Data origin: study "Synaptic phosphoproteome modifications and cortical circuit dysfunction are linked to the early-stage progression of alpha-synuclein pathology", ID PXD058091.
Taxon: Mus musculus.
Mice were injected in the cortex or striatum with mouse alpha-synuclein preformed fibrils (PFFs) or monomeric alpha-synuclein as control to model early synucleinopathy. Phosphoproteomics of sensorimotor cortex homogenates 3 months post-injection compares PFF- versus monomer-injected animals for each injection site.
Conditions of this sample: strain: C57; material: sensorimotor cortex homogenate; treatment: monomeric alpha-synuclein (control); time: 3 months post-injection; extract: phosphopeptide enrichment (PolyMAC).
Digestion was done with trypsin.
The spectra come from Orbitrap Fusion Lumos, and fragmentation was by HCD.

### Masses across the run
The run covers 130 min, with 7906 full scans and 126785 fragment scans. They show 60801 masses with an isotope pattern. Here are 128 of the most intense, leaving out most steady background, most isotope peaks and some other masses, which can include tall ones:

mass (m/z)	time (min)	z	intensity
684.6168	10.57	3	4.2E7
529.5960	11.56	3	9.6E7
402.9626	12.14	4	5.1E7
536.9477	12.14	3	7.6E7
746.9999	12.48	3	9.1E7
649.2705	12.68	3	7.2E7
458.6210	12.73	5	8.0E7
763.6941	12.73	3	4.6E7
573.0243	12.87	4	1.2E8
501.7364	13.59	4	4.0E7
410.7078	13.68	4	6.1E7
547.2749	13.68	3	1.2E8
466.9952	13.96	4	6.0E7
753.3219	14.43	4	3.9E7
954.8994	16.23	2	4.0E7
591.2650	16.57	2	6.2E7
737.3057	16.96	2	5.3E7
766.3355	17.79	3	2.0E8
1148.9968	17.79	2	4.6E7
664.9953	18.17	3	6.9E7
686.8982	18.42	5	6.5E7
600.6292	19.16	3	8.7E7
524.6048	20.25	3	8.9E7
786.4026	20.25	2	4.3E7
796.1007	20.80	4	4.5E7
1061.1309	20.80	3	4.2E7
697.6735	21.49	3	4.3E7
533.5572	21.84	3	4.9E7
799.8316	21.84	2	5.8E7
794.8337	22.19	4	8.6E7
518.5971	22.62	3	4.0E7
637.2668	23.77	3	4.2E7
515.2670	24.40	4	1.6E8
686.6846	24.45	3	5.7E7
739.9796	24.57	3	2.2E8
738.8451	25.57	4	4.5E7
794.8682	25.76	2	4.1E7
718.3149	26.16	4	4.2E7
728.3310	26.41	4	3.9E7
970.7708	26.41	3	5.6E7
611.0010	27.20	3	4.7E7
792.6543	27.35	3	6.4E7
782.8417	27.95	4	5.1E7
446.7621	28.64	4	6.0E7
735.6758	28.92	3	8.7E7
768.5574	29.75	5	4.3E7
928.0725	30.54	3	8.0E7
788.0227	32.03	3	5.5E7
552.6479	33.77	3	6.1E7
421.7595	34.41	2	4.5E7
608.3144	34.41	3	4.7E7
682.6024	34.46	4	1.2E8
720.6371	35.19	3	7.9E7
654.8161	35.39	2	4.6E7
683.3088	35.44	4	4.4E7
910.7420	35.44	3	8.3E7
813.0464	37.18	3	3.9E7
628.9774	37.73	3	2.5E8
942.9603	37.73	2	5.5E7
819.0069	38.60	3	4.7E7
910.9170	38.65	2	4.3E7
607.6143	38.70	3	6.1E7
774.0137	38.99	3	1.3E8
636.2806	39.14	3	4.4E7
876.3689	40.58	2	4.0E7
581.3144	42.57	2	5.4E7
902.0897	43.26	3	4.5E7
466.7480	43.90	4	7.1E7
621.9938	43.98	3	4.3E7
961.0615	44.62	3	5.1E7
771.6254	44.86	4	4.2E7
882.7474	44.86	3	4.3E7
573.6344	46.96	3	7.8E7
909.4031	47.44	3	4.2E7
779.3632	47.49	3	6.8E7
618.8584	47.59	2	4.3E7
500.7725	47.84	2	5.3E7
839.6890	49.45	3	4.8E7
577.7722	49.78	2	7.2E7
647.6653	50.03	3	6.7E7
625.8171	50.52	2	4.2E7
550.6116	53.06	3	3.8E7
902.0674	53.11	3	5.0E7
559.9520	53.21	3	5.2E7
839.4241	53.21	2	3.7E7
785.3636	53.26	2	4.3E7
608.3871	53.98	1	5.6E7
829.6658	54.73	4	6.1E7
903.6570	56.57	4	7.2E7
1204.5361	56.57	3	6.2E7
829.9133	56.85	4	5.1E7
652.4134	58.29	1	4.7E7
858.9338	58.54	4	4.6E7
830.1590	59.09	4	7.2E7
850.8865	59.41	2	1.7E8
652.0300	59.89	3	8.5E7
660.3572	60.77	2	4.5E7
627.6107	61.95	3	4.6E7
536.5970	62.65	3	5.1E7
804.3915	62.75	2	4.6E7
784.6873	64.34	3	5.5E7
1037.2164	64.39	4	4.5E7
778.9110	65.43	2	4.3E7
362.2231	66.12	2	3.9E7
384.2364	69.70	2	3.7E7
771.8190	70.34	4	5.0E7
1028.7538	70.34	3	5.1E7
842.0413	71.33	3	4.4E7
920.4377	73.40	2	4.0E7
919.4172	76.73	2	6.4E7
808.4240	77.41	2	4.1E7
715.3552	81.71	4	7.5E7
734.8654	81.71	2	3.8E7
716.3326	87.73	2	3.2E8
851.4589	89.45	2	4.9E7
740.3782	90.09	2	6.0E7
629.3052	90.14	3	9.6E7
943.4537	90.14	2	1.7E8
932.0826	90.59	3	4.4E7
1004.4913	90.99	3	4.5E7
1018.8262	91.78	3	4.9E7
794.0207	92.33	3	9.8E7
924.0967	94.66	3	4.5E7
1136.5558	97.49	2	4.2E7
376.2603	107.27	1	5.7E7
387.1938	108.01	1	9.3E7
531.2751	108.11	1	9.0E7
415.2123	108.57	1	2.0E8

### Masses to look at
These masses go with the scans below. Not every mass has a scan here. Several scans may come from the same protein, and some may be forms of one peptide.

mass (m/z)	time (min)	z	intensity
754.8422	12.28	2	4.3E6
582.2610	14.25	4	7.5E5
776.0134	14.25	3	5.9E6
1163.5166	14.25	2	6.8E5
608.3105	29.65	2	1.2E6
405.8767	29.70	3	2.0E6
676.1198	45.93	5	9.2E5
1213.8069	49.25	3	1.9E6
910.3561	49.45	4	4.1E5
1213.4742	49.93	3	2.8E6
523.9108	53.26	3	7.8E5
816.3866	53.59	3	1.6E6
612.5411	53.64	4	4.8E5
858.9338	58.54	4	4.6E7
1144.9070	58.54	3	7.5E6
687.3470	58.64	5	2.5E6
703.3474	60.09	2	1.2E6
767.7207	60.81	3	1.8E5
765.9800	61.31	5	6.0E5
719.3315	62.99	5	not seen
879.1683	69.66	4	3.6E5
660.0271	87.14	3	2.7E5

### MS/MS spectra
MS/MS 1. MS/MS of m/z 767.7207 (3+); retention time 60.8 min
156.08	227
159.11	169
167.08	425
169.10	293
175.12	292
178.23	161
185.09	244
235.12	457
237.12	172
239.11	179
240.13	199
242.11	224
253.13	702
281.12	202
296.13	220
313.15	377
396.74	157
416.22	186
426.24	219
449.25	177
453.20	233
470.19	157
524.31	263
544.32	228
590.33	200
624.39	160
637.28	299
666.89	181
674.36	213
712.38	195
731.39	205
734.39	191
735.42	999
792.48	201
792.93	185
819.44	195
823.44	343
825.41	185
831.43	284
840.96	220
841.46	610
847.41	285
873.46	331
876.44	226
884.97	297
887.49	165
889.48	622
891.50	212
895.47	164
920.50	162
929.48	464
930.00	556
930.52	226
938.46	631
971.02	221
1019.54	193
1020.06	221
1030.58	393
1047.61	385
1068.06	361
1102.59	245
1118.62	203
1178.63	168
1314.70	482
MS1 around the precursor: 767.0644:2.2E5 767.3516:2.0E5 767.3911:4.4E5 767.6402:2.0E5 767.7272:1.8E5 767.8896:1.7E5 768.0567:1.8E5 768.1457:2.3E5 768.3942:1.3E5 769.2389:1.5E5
Marked peaks:
  175.12 y1
  624.39 y5
  792.48 y7
  396.74 y7++
  1047.61 y10
  524.31 y10++
  1118.62 y11
  666.89 y13++
  735.42 y14++
  840.96 y16++
  185.09 b2
  1030.58 y10-NH3
  167.08 b2-H2O
  240.13 internal APA
Top hit: PSPTAS[+79.9663]PNHTLAPASPAPVRPR
Reliability: 0.55
Next best: PS[+79.9663]PTASPNHTLAPASPAPVRPR (prob. 0.25); PSPT[+79.9663]ASPNHTLAPASPAPVRPR (prob. 0.10)
Source protein: Amphiphysin (Amph, Q7TQF7)

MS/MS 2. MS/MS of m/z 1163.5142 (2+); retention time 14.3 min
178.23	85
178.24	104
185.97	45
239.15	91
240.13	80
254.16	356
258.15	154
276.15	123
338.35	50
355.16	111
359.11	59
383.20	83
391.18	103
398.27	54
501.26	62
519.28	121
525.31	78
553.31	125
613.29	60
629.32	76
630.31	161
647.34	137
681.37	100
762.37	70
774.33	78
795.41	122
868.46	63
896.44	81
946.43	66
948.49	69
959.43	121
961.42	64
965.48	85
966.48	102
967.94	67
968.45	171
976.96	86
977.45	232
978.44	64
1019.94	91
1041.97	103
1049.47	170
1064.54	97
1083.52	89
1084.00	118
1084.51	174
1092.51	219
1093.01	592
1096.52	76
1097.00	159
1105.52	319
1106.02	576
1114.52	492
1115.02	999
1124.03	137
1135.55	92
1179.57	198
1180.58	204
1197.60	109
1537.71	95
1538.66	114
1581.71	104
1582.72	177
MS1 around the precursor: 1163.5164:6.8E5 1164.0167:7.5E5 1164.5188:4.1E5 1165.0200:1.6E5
Marked peaks:
  276.15 y2
  391.18 y3
  519.28 y4
  647.34 y5
  762.37 y6
  978.44 y8
  1049.47 y9
  254.16 b2
  383.20 b3
  553.31 b5
  681.37 b6
  795.41 b7
  258.15 y2-H2O
  501.26 y4-H2O
  629.32 y5-H2O
  630.31 y5-NH3
  961.42 y8-NH3
  965.48 b9-H3PO4
  1064.54 b10-H3PO4
  1179.57 b11-H3PO4
  774.33 b14-NH3++
  1581.71 b15-H3PO4
  959.43 b17-H2O++
  976.96 b18-H3PO4++
  525.31 a5
  1114.52 precursor-H3PO4++
  966.48 b9-H3PO4 M+1
  1115.02 precursor-H3PO4++ M+1
  1180.58 b11-H3PO4 M+1
  1582.72 b15-H3PO4 M+1
Top hit: RPEAVQNTS[+79.9663]VDASEDQKDEK
Reliability: 0.60
Next best: RPEAVQNT[+79.9663]SVDASEDQKDEK (prob. 0.40)
Source protein: cGMP-dependent 3',5'-cyclic phosphodiesterase (Pde2a, Q922S4)

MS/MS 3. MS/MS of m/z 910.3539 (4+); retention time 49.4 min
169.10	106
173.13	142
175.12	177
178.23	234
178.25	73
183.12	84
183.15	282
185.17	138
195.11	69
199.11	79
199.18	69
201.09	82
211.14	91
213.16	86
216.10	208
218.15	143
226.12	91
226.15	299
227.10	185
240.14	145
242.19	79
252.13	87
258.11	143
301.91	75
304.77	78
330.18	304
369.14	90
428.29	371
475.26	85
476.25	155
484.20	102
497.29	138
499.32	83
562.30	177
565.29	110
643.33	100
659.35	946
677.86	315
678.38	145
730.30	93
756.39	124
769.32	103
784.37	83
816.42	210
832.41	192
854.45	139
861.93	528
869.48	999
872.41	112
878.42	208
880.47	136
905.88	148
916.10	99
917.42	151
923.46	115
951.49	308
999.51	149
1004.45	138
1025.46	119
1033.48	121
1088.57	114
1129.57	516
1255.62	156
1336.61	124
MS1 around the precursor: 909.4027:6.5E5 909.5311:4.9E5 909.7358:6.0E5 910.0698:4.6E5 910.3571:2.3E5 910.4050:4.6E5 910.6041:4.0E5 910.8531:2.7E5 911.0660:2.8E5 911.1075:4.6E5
Marked peaks:
  175.12 y1
  475.26 y5
  562.30 y6
  659.35 y7
  330.18 y7++
  869.48 y9
  216.10 b2
Top hit: SQS[+79.9663]ELDDQHDYDS[+79.9663]VASDEDTDQEPLPSAGATR
Reliability: 0.20
Next best: SQS[+79.9663]ELDDQHDYDSVAS[+79.9663]DEDTDQEPLPSAGATR (prob. 0.10); SQS[+79.9663]ELDDQHDY[+79.9663]DSVASDEDTDQEPLPSAGATR (prob. 0.05); SQS[+79.9663]ELDDQHDYDSVASDEDT[+79.9663]DQEPLPSAGATR (prob. 0.05)
Source protein: ARF GTPase-activating protein GIT1 (Git1, Q68FF6), if the peptide is right

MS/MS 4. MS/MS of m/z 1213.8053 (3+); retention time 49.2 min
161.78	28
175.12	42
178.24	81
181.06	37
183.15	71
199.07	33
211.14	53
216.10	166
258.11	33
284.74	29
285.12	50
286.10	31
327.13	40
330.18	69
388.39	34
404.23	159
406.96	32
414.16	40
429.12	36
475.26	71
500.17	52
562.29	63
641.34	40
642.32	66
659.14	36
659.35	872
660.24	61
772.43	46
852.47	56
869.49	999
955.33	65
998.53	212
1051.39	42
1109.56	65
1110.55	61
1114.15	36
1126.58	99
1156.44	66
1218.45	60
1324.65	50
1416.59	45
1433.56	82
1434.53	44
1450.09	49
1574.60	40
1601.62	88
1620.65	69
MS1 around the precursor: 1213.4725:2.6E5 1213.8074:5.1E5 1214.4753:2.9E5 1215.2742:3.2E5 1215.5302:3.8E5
Marked peaks:
  175.12 y1
  404.23 y4
  475.26 y5
  562.29 y6
  659.35 y7
  330.18 y7++
  772.43 y8
  869.49 y9
  998.53 y10
  1126.58 y11
  216.10 b2
  1433.56 b12
  1051.39 b18++
  642.32 y7-NH3
  1109.56 y11-NH3
  1324.65 y13-H3PO4
  199.07 b2-NH3
  285.12 b3-H2O
  286.10 b3-NH3
  414.16 b4-H2O
  183.15 internal PL-CO
  211.14 internal PL
  258.11 internal QE
Top hit: SQSELDDQHDYDS[+79.9663]VASDEDT[+79.9663]DQEPLPSAGATR with an M+1 precursor
Reliability: 0.25
Next best: SQSELDDQHDYDSVAS[+79.9663]DEDT[+79.9663]DQEPLPSAGATR with an M+1 precursor (prob. 0.25); SQSELDDQHDYDS[+79.9663]VAS[+79.9663]DEDTDQEPLPSAGATR with an M+1 precursor (prob. 0.15); SQS[+79.9663]ELDDQHDYDSVASDEDT[+79.9663]DQEPLPSAGATR with an M+1 precursor (prob. 0.10)
Source protein: ARF GTPase-activating protein GIT1 (Git1, Q68FF6), if the peptide is right

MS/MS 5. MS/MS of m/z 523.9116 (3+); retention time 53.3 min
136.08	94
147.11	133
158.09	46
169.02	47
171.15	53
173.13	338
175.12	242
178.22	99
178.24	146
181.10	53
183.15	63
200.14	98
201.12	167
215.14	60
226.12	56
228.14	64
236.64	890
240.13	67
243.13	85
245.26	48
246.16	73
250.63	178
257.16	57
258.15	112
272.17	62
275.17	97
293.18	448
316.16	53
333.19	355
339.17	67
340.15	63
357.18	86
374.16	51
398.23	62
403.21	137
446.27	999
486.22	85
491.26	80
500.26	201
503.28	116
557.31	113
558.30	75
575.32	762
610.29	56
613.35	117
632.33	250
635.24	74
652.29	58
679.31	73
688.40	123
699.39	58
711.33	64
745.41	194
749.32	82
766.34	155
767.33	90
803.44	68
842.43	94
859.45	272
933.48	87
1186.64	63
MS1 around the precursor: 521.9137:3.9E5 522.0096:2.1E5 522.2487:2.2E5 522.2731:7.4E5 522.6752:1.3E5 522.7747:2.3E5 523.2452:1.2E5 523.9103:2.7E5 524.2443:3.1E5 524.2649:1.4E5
Marked peaks:
  175.12 y1
  246.16 y2
  333.19 y3
  446.27 y4
  575.32 y5
  688.40 y6
  201.12 b2
  158.09 y1-NH3
  316.16 y3-NH3
  557.31 y5-H2O
  357.18 b4-H3PO4
  635.24 b6-H2O
  173.13 a2
Top hit: SLSS[+79.9663]PTDNLELSAR
Reliability: 0.70
Next best: SLS[+79.9663]SPTDNLELSAR (prob. 0.20); SLSSPT[+79.9663]DNLELSAR (prob. 0.05)
Source protein: ARF GTPase-activating protein GIT1 (Git1, Q68FF6)

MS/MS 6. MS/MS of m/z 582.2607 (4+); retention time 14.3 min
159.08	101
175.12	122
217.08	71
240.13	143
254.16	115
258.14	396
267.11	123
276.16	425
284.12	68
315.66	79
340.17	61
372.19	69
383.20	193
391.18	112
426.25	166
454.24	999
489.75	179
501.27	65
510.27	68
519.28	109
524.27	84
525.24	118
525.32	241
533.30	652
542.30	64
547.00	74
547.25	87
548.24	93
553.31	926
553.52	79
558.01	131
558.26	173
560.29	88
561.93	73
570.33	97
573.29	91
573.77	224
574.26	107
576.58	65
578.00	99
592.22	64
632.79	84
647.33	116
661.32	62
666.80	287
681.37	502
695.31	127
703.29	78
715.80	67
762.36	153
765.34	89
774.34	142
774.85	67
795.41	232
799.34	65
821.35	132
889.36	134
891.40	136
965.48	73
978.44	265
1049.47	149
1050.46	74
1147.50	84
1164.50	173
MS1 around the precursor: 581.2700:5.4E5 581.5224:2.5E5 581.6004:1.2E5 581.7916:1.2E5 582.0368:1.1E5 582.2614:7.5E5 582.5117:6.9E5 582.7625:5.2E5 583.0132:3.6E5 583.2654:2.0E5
Marked peaks:
  276.16 y2
  391.18 y3
  519.28 y4
  762.36 y6
  891.40 y7
  978.44 y8
  1049.47 y9
  525.24 y9++
  1164.50 y10
  715.80 y12++
  254.16 b2
  383.20 b3
  454.24 b4
  553.31 b5
  681.37 b6
  795.41 b7
  258.14 y2-H2O
  501.27 y4-H2O
  315.66 y5-NH3++
  666.80 y12-H3PO4++
  965.48 b9-H3PO4
  426.25 a4
  525.32 a5
  578.00 precursor-NH3++++
  159.08 internal AS
  217.08 internal SE
  372.19 internal DQK
Top hit: RPEAVQNTS[+79.9663]VDASEDQKDEK
Reliability: 0.90
Next best: RPEAVQNT[+79.9663]SVDASEDQKDEK (prob. 0.05)
Source protein: cGMP-dependent 3',5'-cyclic phosphodiesterase (Pde2a, Q922S4)

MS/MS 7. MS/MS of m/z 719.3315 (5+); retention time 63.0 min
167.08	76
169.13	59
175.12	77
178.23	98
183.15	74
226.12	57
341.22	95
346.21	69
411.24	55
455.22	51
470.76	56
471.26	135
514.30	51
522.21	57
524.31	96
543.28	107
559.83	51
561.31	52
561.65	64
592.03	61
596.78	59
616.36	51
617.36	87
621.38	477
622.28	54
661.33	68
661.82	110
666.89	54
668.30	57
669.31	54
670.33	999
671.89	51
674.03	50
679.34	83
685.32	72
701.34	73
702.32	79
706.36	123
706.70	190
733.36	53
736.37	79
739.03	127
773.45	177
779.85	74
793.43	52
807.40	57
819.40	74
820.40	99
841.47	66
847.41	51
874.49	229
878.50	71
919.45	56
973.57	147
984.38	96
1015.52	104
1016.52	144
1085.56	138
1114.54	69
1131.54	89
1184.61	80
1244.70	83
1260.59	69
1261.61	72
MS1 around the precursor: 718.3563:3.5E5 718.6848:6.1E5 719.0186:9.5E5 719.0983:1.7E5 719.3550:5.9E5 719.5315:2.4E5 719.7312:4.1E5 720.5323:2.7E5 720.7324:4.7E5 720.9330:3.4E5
Marked peaks:
  175.12 y1
  524.31 y10++
  559.83 y11++
  616.36 y12++
  411.24 y12+++
  666.89 y13++
  706.36 y20+++
  984.38 b9-H2O
  1114.54 b11-H3PO4
  706.70 y20+++ M+1
Top hit: TPS[+79.9663]PPEEPSPLPS[+79.9663]PTAS[+79.9663]PNHTLAPASPAPVRPR
Reliability: 0.15
Next best: TPSPPEEPS[+79.9663]PLPS[+79.9663]PTAS[+79.9663]PNHTLAPASPAPVRPR (prob. 0.10); T[+79.9663]PSPPEEPSPLPS[+79.9663]PTAS[+79.9663]PNHTLAPASPAPVRPR (prob. 0.05)
Source protein: Amphiphysin (Amph, Q7TQF7), if the peptide is right

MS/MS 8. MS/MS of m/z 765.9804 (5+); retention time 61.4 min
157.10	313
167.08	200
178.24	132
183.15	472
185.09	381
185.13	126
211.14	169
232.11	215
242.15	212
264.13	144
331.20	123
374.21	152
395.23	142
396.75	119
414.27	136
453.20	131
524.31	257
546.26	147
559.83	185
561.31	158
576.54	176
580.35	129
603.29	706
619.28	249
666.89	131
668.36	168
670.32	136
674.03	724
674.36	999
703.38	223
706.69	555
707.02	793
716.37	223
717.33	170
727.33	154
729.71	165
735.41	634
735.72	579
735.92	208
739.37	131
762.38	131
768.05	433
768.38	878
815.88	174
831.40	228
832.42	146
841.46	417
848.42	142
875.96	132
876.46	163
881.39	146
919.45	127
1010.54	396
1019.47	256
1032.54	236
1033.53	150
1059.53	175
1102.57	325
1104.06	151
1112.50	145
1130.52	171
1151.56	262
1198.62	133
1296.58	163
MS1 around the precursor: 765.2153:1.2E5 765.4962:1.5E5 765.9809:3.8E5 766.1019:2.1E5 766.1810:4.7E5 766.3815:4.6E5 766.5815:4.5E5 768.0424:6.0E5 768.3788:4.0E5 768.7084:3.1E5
Marked peaks:
  396.75 y7++
  524.31 y10++
  559.83 y11++
  1059.53 y20++
  706.69 y20+++
  1151.56 y22++
  768.05 y22+++
  185.13 b2
  414.27 b4
  1130.52 b10
  875.96 y17-H3PO4++
  1010.54 y20-H3PO4++
  1102.57 y22-H3PO4++
  580.35 b6-H3PO4
  1032.54 b10-H3PO4
  1112.50 b10-H2O
  1296.58 b12-H2O
  762.38 precursor-H2O^5
  395.23 internal PSPL
  453.20 internal PPEE
  707.02 y20+++ M+1
  768.38 y22+++ M+1
  876.46 y17-H3PO4++ M+1
Top hit: IAKTPS[+79.9663]PPEEPSPLPSPTASPN[+0.9840]HT[+79.9663]LAPASPAPVRPR
Reliability: 0.80
Source protein: Amphiphysin (Amph, Q7TQF7), if the peptide is right

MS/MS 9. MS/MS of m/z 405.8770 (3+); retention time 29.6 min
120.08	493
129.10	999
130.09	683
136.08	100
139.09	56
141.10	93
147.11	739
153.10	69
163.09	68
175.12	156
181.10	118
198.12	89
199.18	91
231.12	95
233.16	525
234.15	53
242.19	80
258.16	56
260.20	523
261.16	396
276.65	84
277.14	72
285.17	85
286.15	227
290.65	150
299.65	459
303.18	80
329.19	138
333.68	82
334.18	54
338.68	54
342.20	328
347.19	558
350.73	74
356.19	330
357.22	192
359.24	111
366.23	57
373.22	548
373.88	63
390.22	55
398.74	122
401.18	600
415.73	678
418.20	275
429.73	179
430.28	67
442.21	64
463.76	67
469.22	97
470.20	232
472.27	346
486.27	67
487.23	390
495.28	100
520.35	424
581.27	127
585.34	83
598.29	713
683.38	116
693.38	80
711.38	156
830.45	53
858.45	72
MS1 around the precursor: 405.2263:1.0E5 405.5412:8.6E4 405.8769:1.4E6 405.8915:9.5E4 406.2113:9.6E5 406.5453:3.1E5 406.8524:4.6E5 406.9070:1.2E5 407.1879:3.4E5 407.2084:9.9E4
Marked peaks:
  147.11 y1
  260.20 y2
  520.35 y4
  286.15 b2
  401.18 b3
  129.10 y1-H2O
  130.09 y1-NH3
  242.19 y2-H2O
  359.24 y6-H3PO4++
  470.20 b4-H3PO4
  598.29 b5-H3PO4
  299.65 b5-H3PO4++
  711.38 b6-H3PO4
  356.19 b6-H3PO4++
  858.45 b7-H3PO4
  429.73 b7-H3PO4++
  486.27 b8-H3PO4++
  258.16 a2
  373.22 precursor-H3PO4+++
  233.16 internal LF-CO
  261.16 internal LF
  120.08 F immonium
Top hit: REDS[+79.9663]KLFLK
Reliability: 0.99
Source protein: Large neutral amino acids transporter small subunit 4 (Slc43a2, Q8CGA3)

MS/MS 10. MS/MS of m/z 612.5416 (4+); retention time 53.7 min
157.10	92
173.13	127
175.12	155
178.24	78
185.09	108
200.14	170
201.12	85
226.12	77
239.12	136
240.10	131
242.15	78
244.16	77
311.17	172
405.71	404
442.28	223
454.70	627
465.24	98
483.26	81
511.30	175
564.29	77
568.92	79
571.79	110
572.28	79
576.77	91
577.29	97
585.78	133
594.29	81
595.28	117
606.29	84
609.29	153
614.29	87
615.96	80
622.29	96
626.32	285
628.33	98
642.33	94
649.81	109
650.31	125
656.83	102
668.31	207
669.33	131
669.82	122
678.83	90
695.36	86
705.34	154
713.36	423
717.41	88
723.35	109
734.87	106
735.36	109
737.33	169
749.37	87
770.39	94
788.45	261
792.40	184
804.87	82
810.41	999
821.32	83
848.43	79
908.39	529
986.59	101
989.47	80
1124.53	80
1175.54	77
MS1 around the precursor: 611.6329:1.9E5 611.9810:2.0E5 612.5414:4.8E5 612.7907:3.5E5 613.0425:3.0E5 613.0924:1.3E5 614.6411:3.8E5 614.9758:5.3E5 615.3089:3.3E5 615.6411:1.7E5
Marked peaks:
  175.12 y1
  442.28 y4
  908.39 y8
  454.70 y8++
  609.29 y17+++
  622.29 b6
  737.33 b7
  585.78 b11++
  642.33 b12++
  770.39 b15++
  511.30 y5-H3PO4
  626.32 y6-H3PO4
  713.36 y7-H3PO4
  810.41 y8-H3PO4
  405.71 y8-H3PO4++
  576.77 b11-H2O++
  157.10 internal PS-CO
  173.13 internal SI-CO
  185.09 internal PS
  200.14 internal KA
  201.12 internal SI
  226.12 internal GAP
  242.15 internal IQ
Top hit: LGDQHADKAFSIQGAPSDS[+79.9663]GPLR
Reliability: 0.99
Source protein: Amphiphysin (Amph, Q7TQF7)

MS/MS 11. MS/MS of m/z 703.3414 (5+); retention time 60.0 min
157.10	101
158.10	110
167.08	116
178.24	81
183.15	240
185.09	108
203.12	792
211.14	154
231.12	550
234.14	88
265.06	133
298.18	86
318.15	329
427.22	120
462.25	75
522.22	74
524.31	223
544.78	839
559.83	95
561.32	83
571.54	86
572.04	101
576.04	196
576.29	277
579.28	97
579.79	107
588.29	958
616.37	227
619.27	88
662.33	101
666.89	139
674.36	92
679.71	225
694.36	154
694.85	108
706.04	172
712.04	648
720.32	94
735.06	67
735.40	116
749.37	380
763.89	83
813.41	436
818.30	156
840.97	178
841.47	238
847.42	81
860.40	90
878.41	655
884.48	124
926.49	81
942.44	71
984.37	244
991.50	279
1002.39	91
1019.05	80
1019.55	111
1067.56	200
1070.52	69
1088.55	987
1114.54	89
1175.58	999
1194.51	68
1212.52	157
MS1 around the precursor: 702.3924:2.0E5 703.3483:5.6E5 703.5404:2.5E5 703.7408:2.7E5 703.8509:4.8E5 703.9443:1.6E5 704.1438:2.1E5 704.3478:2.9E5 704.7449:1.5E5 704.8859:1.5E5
Marked peaks:
  524.31 y10++
  559.83 y11++
  616.37 y12++
  666.89 y13++
  840.97 y16++
  884.48 y17++
  1019.05 y20++
  679.71 y20+++
  818.30 b7
  1002.39 b9
  1212.52 b11
  720.32 b7-H3PO4
  984.37 b9-H2O
  1114.54 b11-H3PO4
  1194.51 b11-H2O
  841.47 y16++ M+1
  1019.55 y20++ M+1
Top hit: TPS[+79.9663]PPEEPSPLPS[+79.9663]PTASPNHTLAPASPAPVRPR
Reliability: 0.35
Next best: T[+79.9663]PSPPEEPSPLPS[+79.9663]PTASPNHTLAPASPAPVRPR (prob. 0.30); TPS[+79.9663]PPEEPS[+79.9663]PLPSPTASPNHTLAPASPAPVRPR (prob. 0.10); T[+79.9663]PSPPEEPS[+79.9663]PLPSPTASPNHTLAPASPAPVRPR (prob. 0.10)
Source protein: Amphiphysin (Amph, Q7TQF7)
Likely also present: MVSPIESAEDLSK, 2+, precursor 703.35. Ions: b2 231.12, y2 234.14, b3 318.15, y4 462.25, y6 662.33, y7 749.37, y8 878.41, y9 991.50, y10 1088.55, y11 1175.58

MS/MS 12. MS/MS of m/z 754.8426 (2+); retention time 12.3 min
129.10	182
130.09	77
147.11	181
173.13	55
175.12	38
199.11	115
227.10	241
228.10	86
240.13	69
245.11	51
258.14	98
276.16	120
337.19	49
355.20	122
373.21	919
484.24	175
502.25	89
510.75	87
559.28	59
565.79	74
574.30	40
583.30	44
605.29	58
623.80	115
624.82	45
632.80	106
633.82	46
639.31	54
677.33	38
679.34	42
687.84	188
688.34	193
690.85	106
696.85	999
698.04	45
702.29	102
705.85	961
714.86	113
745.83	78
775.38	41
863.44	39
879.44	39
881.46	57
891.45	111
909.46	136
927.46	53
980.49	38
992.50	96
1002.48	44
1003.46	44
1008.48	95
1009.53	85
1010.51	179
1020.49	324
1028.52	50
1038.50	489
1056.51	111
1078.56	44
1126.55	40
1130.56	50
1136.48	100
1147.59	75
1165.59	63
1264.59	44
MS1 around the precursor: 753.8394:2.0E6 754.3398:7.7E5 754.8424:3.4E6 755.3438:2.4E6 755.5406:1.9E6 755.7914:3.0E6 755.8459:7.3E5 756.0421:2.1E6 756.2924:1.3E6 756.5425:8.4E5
Marked peaks:
  147.11 y1
  276.16 y2
  373.21 y3
  502.25 y4
  639.31 y5
  1009.53 y8
  1136.48 b10
  129.10 y1-H2O
  130.09 y1-NH3
  258.14 y2-H2O
  355.20 y3-H2O
  484.24 y4-H2O
  1078.56 y9-H3PO4
  1165.59 y10-H3PO4
  583.30 y10-H3PO4++
  633.82 y11-H3PO4++
  228.10 b3-H2O
  909.46 b9-H3PO4
  1038.50 b10-H3PO4
  1264.59 b12-H3PO4
  632.80 b12-H3PO4++
  705.85 precursor-H3PO4++
  745.83 precursor-H2O++
  199.11 internal EP-CO
  227.10 internal EP
Top hit: GSTSS[+79.9663]TRLHEPEK
Reliability: 0.70
Next best: GSTS[+79.9663]STRLHEPEK (prob. 0.20); GSTSST[+79.9663]RLHEPEK (prob. 0.05)
Source protein: Tyrosine-protein phosphatase non-receptor type substrate 1 (Sirpa, P97797)

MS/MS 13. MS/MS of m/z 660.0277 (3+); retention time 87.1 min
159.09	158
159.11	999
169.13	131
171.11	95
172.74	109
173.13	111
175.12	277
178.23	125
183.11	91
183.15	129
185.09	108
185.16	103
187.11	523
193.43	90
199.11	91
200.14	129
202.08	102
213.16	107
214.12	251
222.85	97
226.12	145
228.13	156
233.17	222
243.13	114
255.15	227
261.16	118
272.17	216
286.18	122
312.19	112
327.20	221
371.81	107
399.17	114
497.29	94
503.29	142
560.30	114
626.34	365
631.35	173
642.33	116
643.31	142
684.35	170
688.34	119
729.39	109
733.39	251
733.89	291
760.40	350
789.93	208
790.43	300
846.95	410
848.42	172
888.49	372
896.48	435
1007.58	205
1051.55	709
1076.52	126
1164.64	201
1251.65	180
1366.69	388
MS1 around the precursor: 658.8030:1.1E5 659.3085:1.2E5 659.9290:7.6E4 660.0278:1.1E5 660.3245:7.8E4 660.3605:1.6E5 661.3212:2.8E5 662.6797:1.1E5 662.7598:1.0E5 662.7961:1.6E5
Marked peaks:
  175.12 y1
  503.29 y4
  631.35 y5
  760.40 y6
  888.49 y7
  1051.55 y8
  1164.64 y9
  1251.65 y10
  626.34 y10++
  1366.69 y11
  733.39 y12++
  789.93 y13++
  846.95 y14++
  896.48 y15++
  187.11 b2
  286.18 b3
  729.39 b13-H2O++
  159.11 a2
  185.16 internal LV-CO
  200.14 internal NL-CO
  213.16 internal LV
  214.12 internal VN
  228.13 internal NL
  327.20 internal VNL
  733.89 y12++ M+1
  790.43 y13++ M+1
Top hit: SVVNLVDSIYKEQLNTR
Reliability: 0.99
Source protein: Disintegrin and metalloproteinase domain-containing protein 23 (Adam23, Q9R1V7)

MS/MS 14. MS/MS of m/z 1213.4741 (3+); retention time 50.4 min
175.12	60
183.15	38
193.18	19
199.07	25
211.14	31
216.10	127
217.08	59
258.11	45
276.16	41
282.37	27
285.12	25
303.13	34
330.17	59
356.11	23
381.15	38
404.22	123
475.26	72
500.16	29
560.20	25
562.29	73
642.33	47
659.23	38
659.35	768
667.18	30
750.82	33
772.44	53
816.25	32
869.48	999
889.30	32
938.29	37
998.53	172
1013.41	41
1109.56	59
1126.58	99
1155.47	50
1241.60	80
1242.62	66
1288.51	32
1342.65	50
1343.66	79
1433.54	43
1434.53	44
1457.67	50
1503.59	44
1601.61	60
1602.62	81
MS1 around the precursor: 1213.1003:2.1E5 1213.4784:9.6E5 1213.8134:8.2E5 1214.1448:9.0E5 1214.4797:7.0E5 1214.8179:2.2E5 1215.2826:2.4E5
Marked peaks:
  175.12 y1
  276.16 y2
  404.22 y4
  475.26 y5
  562.29 y6
  659.35 y7
  330.17 y7++
  772.44 y8
  869.48 y9
  998.53 y10
  1126.58 y11
  1241.60 y12
  1342.65 y13
  1457.67 y14
  216.10 b2
  303.13 b3
  1155.47 b10
  1433.54 b12
  642.33 y7-NH3
  1109.56 y11-NH3
  199.07 b2-NH3
  285.12 b3-H2O
  1601.61 b14-H3PO4
  183.15 internal PL-CO
  211.14 internal PL
  217.08 internal SE
  258.11 internal QE
  381.15 internal DQH
  1343.66 y13 M+1
  1602.62 b14-H3PO4 M+1
Top hit: SQSELDDQHDYDS[+79.9663]VAS[+79.9663]DEDTDQEPLPSAGATR
Reliability: 0.95
Source protein: ARF GTPase-activating protein GIT1 (Git1, Q68FF6)

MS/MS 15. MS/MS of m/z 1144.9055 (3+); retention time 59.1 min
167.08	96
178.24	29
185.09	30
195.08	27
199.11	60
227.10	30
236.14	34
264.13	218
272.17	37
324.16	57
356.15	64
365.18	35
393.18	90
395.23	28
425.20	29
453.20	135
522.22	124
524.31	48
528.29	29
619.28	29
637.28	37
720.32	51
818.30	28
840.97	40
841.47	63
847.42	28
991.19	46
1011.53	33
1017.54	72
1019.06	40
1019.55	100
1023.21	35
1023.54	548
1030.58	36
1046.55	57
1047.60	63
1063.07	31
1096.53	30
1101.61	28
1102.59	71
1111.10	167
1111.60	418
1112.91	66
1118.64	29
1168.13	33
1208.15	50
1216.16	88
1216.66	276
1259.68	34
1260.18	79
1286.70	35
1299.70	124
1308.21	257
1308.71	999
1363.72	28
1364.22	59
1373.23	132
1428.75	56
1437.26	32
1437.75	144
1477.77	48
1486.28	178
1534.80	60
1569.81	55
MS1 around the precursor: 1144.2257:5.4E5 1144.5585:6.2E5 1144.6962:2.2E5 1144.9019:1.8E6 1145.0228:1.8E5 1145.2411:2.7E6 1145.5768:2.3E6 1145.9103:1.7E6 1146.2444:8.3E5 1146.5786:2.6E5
Marked peaks:
  272.17 y2
  1047.60 y10
  524.31 y10++
  1118.64 y11
  840.97 y16++
  1019.06 y20++
  1111.10 y22++
  1216.16 y24++
  1259.68 y25++
  1308.21 y26++
  1437.26 y28++
  1023.21 y30+++
  199.11 b2
  818.30 b7
  1030.58 y10-NH3
  1101.61 y11-NH3
  1102.59 y22-NH3++
  1299.70 y26-NH3++
  1363.72 y27-H2O++
  1364.22 y27-NH3++
  1428.75 y28-NH3++
  365.18 b4-H3PO4
  720.32 b7-H3PO4
  324.16 internal PPE
  356.15 internal PEE
  395.23 internal PSPL
  453.20 internal PPEE
  637.28 internal PPEEPS
  841.47 y16++ M+1
  1111.60 y22++ M+1
  1260.18 y25++ M+1
Top hit: TPS[+79.9663]PPEEPSPLPSPTASPNHTLAPASPAPVRPR
Reliability: 0.85
Source protein: Amphiphysin (Amph, Q7TQF7)

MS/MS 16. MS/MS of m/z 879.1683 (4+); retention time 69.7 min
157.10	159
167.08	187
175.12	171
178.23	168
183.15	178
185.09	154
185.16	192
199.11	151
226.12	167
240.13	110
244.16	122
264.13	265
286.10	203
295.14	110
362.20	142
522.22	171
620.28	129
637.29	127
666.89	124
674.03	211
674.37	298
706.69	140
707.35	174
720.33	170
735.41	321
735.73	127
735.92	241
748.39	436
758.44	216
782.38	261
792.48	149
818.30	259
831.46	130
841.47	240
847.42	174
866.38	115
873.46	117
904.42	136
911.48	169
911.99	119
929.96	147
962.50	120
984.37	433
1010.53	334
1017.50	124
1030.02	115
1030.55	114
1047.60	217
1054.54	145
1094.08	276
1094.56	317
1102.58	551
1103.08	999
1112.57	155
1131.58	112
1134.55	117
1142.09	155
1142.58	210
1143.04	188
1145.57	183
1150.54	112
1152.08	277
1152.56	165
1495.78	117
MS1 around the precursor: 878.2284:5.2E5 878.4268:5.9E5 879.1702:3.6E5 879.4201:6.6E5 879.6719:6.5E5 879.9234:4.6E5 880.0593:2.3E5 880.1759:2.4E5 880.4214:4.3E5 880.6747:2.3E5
Relative to scan 15, the neutral mass is about 80.95 Da heavier. Recurring here: that scan's b2, b7 and y10.
Marked peaks:
  175.12 y1
  792.48 y7
  1047.60 y10
  666.89 y13++
  735.41 y14++
  841.47 y16++
  199.11 b2
  818.30 b7
  911.48 y18-H2O++
  911.99 y18-NH3++
  962.50 y19-NH3++
  1010.53 y20-H2O++
  1054.54 y21-NH3++
  1102.58 y22-H2O++
  1103.08 y22-NH3++
  720.33 b7-H3PO4
  984.37 b9-H3PO4
  240.13 internal APA
Top hit: TPS[+79.9663]PPEEPS[+79.9663]PLPSPTASPN[+0.9840]HTLAPASPAPVRPR
Reliability: 0.65
Source protein: Amphiphysin (Amph, Q7TQF7), if the peptide is right

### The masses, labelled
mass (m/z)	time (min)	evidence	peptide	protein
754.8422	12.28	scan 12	GSTSS[+79.9663]TRLHEPEK (site uncertain)	Sirpa
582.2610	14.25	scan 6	RPEAVQNTS[+79.9663]VDASEDQKDEK (site uncertain)	Pde2a
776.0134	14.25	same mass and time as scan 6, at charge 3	RPEAVQNTS[+79.9663]VDASEDQKDEK (site uncertain)	Pde2a
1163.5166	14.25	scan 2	RPEAVQNTS[+79.9663]VDASEDQKDEK (site uncertain)	Pde2a
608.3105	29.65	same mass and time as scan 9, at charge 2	REDS[+79.9663]KLFLK	Slc43a2
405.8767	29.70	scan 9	REDS[+79.9663]KLFLK	Slc43a2
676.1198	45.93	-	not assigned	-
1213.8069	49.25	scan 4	SQSELDDQHDYDS[+79.9663]VASDEDT[+79.9663]DQEPLPSAGATR with an M+1 precursor (only a guess)	Git1, if the peptide is right
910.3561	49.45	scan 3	SQS[+79.9663]ELDDQHDYDS[+79.9663]VASDEDTDQEPLPSAGATR (only a guess)	Git1, if the peptide is right
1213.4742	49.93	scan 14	SQSELDDQHDYDS[+79.9663]VAS[+79.9663]DEDTDQEPLPSAGATR	Git1
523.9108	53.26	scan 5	SLSS[+79.9663]PTDNLELSAR (site uncertain)	Git1
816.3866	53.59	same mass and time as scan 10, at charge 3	LGDQHADKAFSIQGAPSDS[+79.9663]GPLR	Amph
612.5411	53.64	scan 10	LGDQHADKAFSIQGAPSDS[+79.9663]GPLR	Amph
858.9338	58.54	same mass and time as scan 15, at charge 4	TPS[+79.9663]PPEEPSPLPSPTASPNHTLAPASPAPVRPR	Amph
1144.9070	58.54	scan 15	TPS[+79.9663]PPEEPSPLPSPTASPNHTLAPASPAPVRPR	Amph
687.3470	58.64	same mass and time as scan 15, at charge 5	TPS[+79.9663]PPEEPSPLPSPTASPNHTLAPASPAPVRPR	Amph
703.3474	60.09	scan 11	TPS[+79.9663]PPEEPSPLPS[+79.9663]PTASPNHTLAPASPAPVRPR (site uncertain)	Amph
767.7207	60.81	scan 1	PSPTAS[+79.9663]PNHTLAPASPAPVRPR (site uncertain)	Amph
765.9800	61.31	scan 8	IAKTPS[+79.9663]PPEEPSPLPSPTASPN[+0.9840]HT[+79.9663]LAPASPAPVRPR (uncertain)	Amph, if the peptide is right
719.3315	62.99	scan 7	TPS[+79.9663]PPEEPSPLPS[+79.9663]PTAS[+79.9663]PNHTLAPASPAPVRPR (only a guess)	Amph, if the peptide is right
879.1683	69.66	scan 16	TPS[+79.9663]PPEEPS[+79.9663]PLPSPTASPN[+0.9840]HTLAPASPAPVRPR (uncertain)	Amph, if the peptide is right
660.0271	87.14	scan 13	SVVNLVDSIYKEQLNTR	Adam23

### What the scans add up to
- Scans 1, 10, 11 and 15: 3 peptides of Amphiphysin (Amph, Q7TQF7). These scans cover residues 234-256 and 260-292 of its 686 residues. Scans 7, 8 and 16 may belong here too.
- Scans 5 and 14: 2 peptides of ARF GTPase-activating protein GIT1 (Git1, Q68FF6). These scans cover residues 368-413 of its 770 residues. Scans 3 and 4 may belong here too.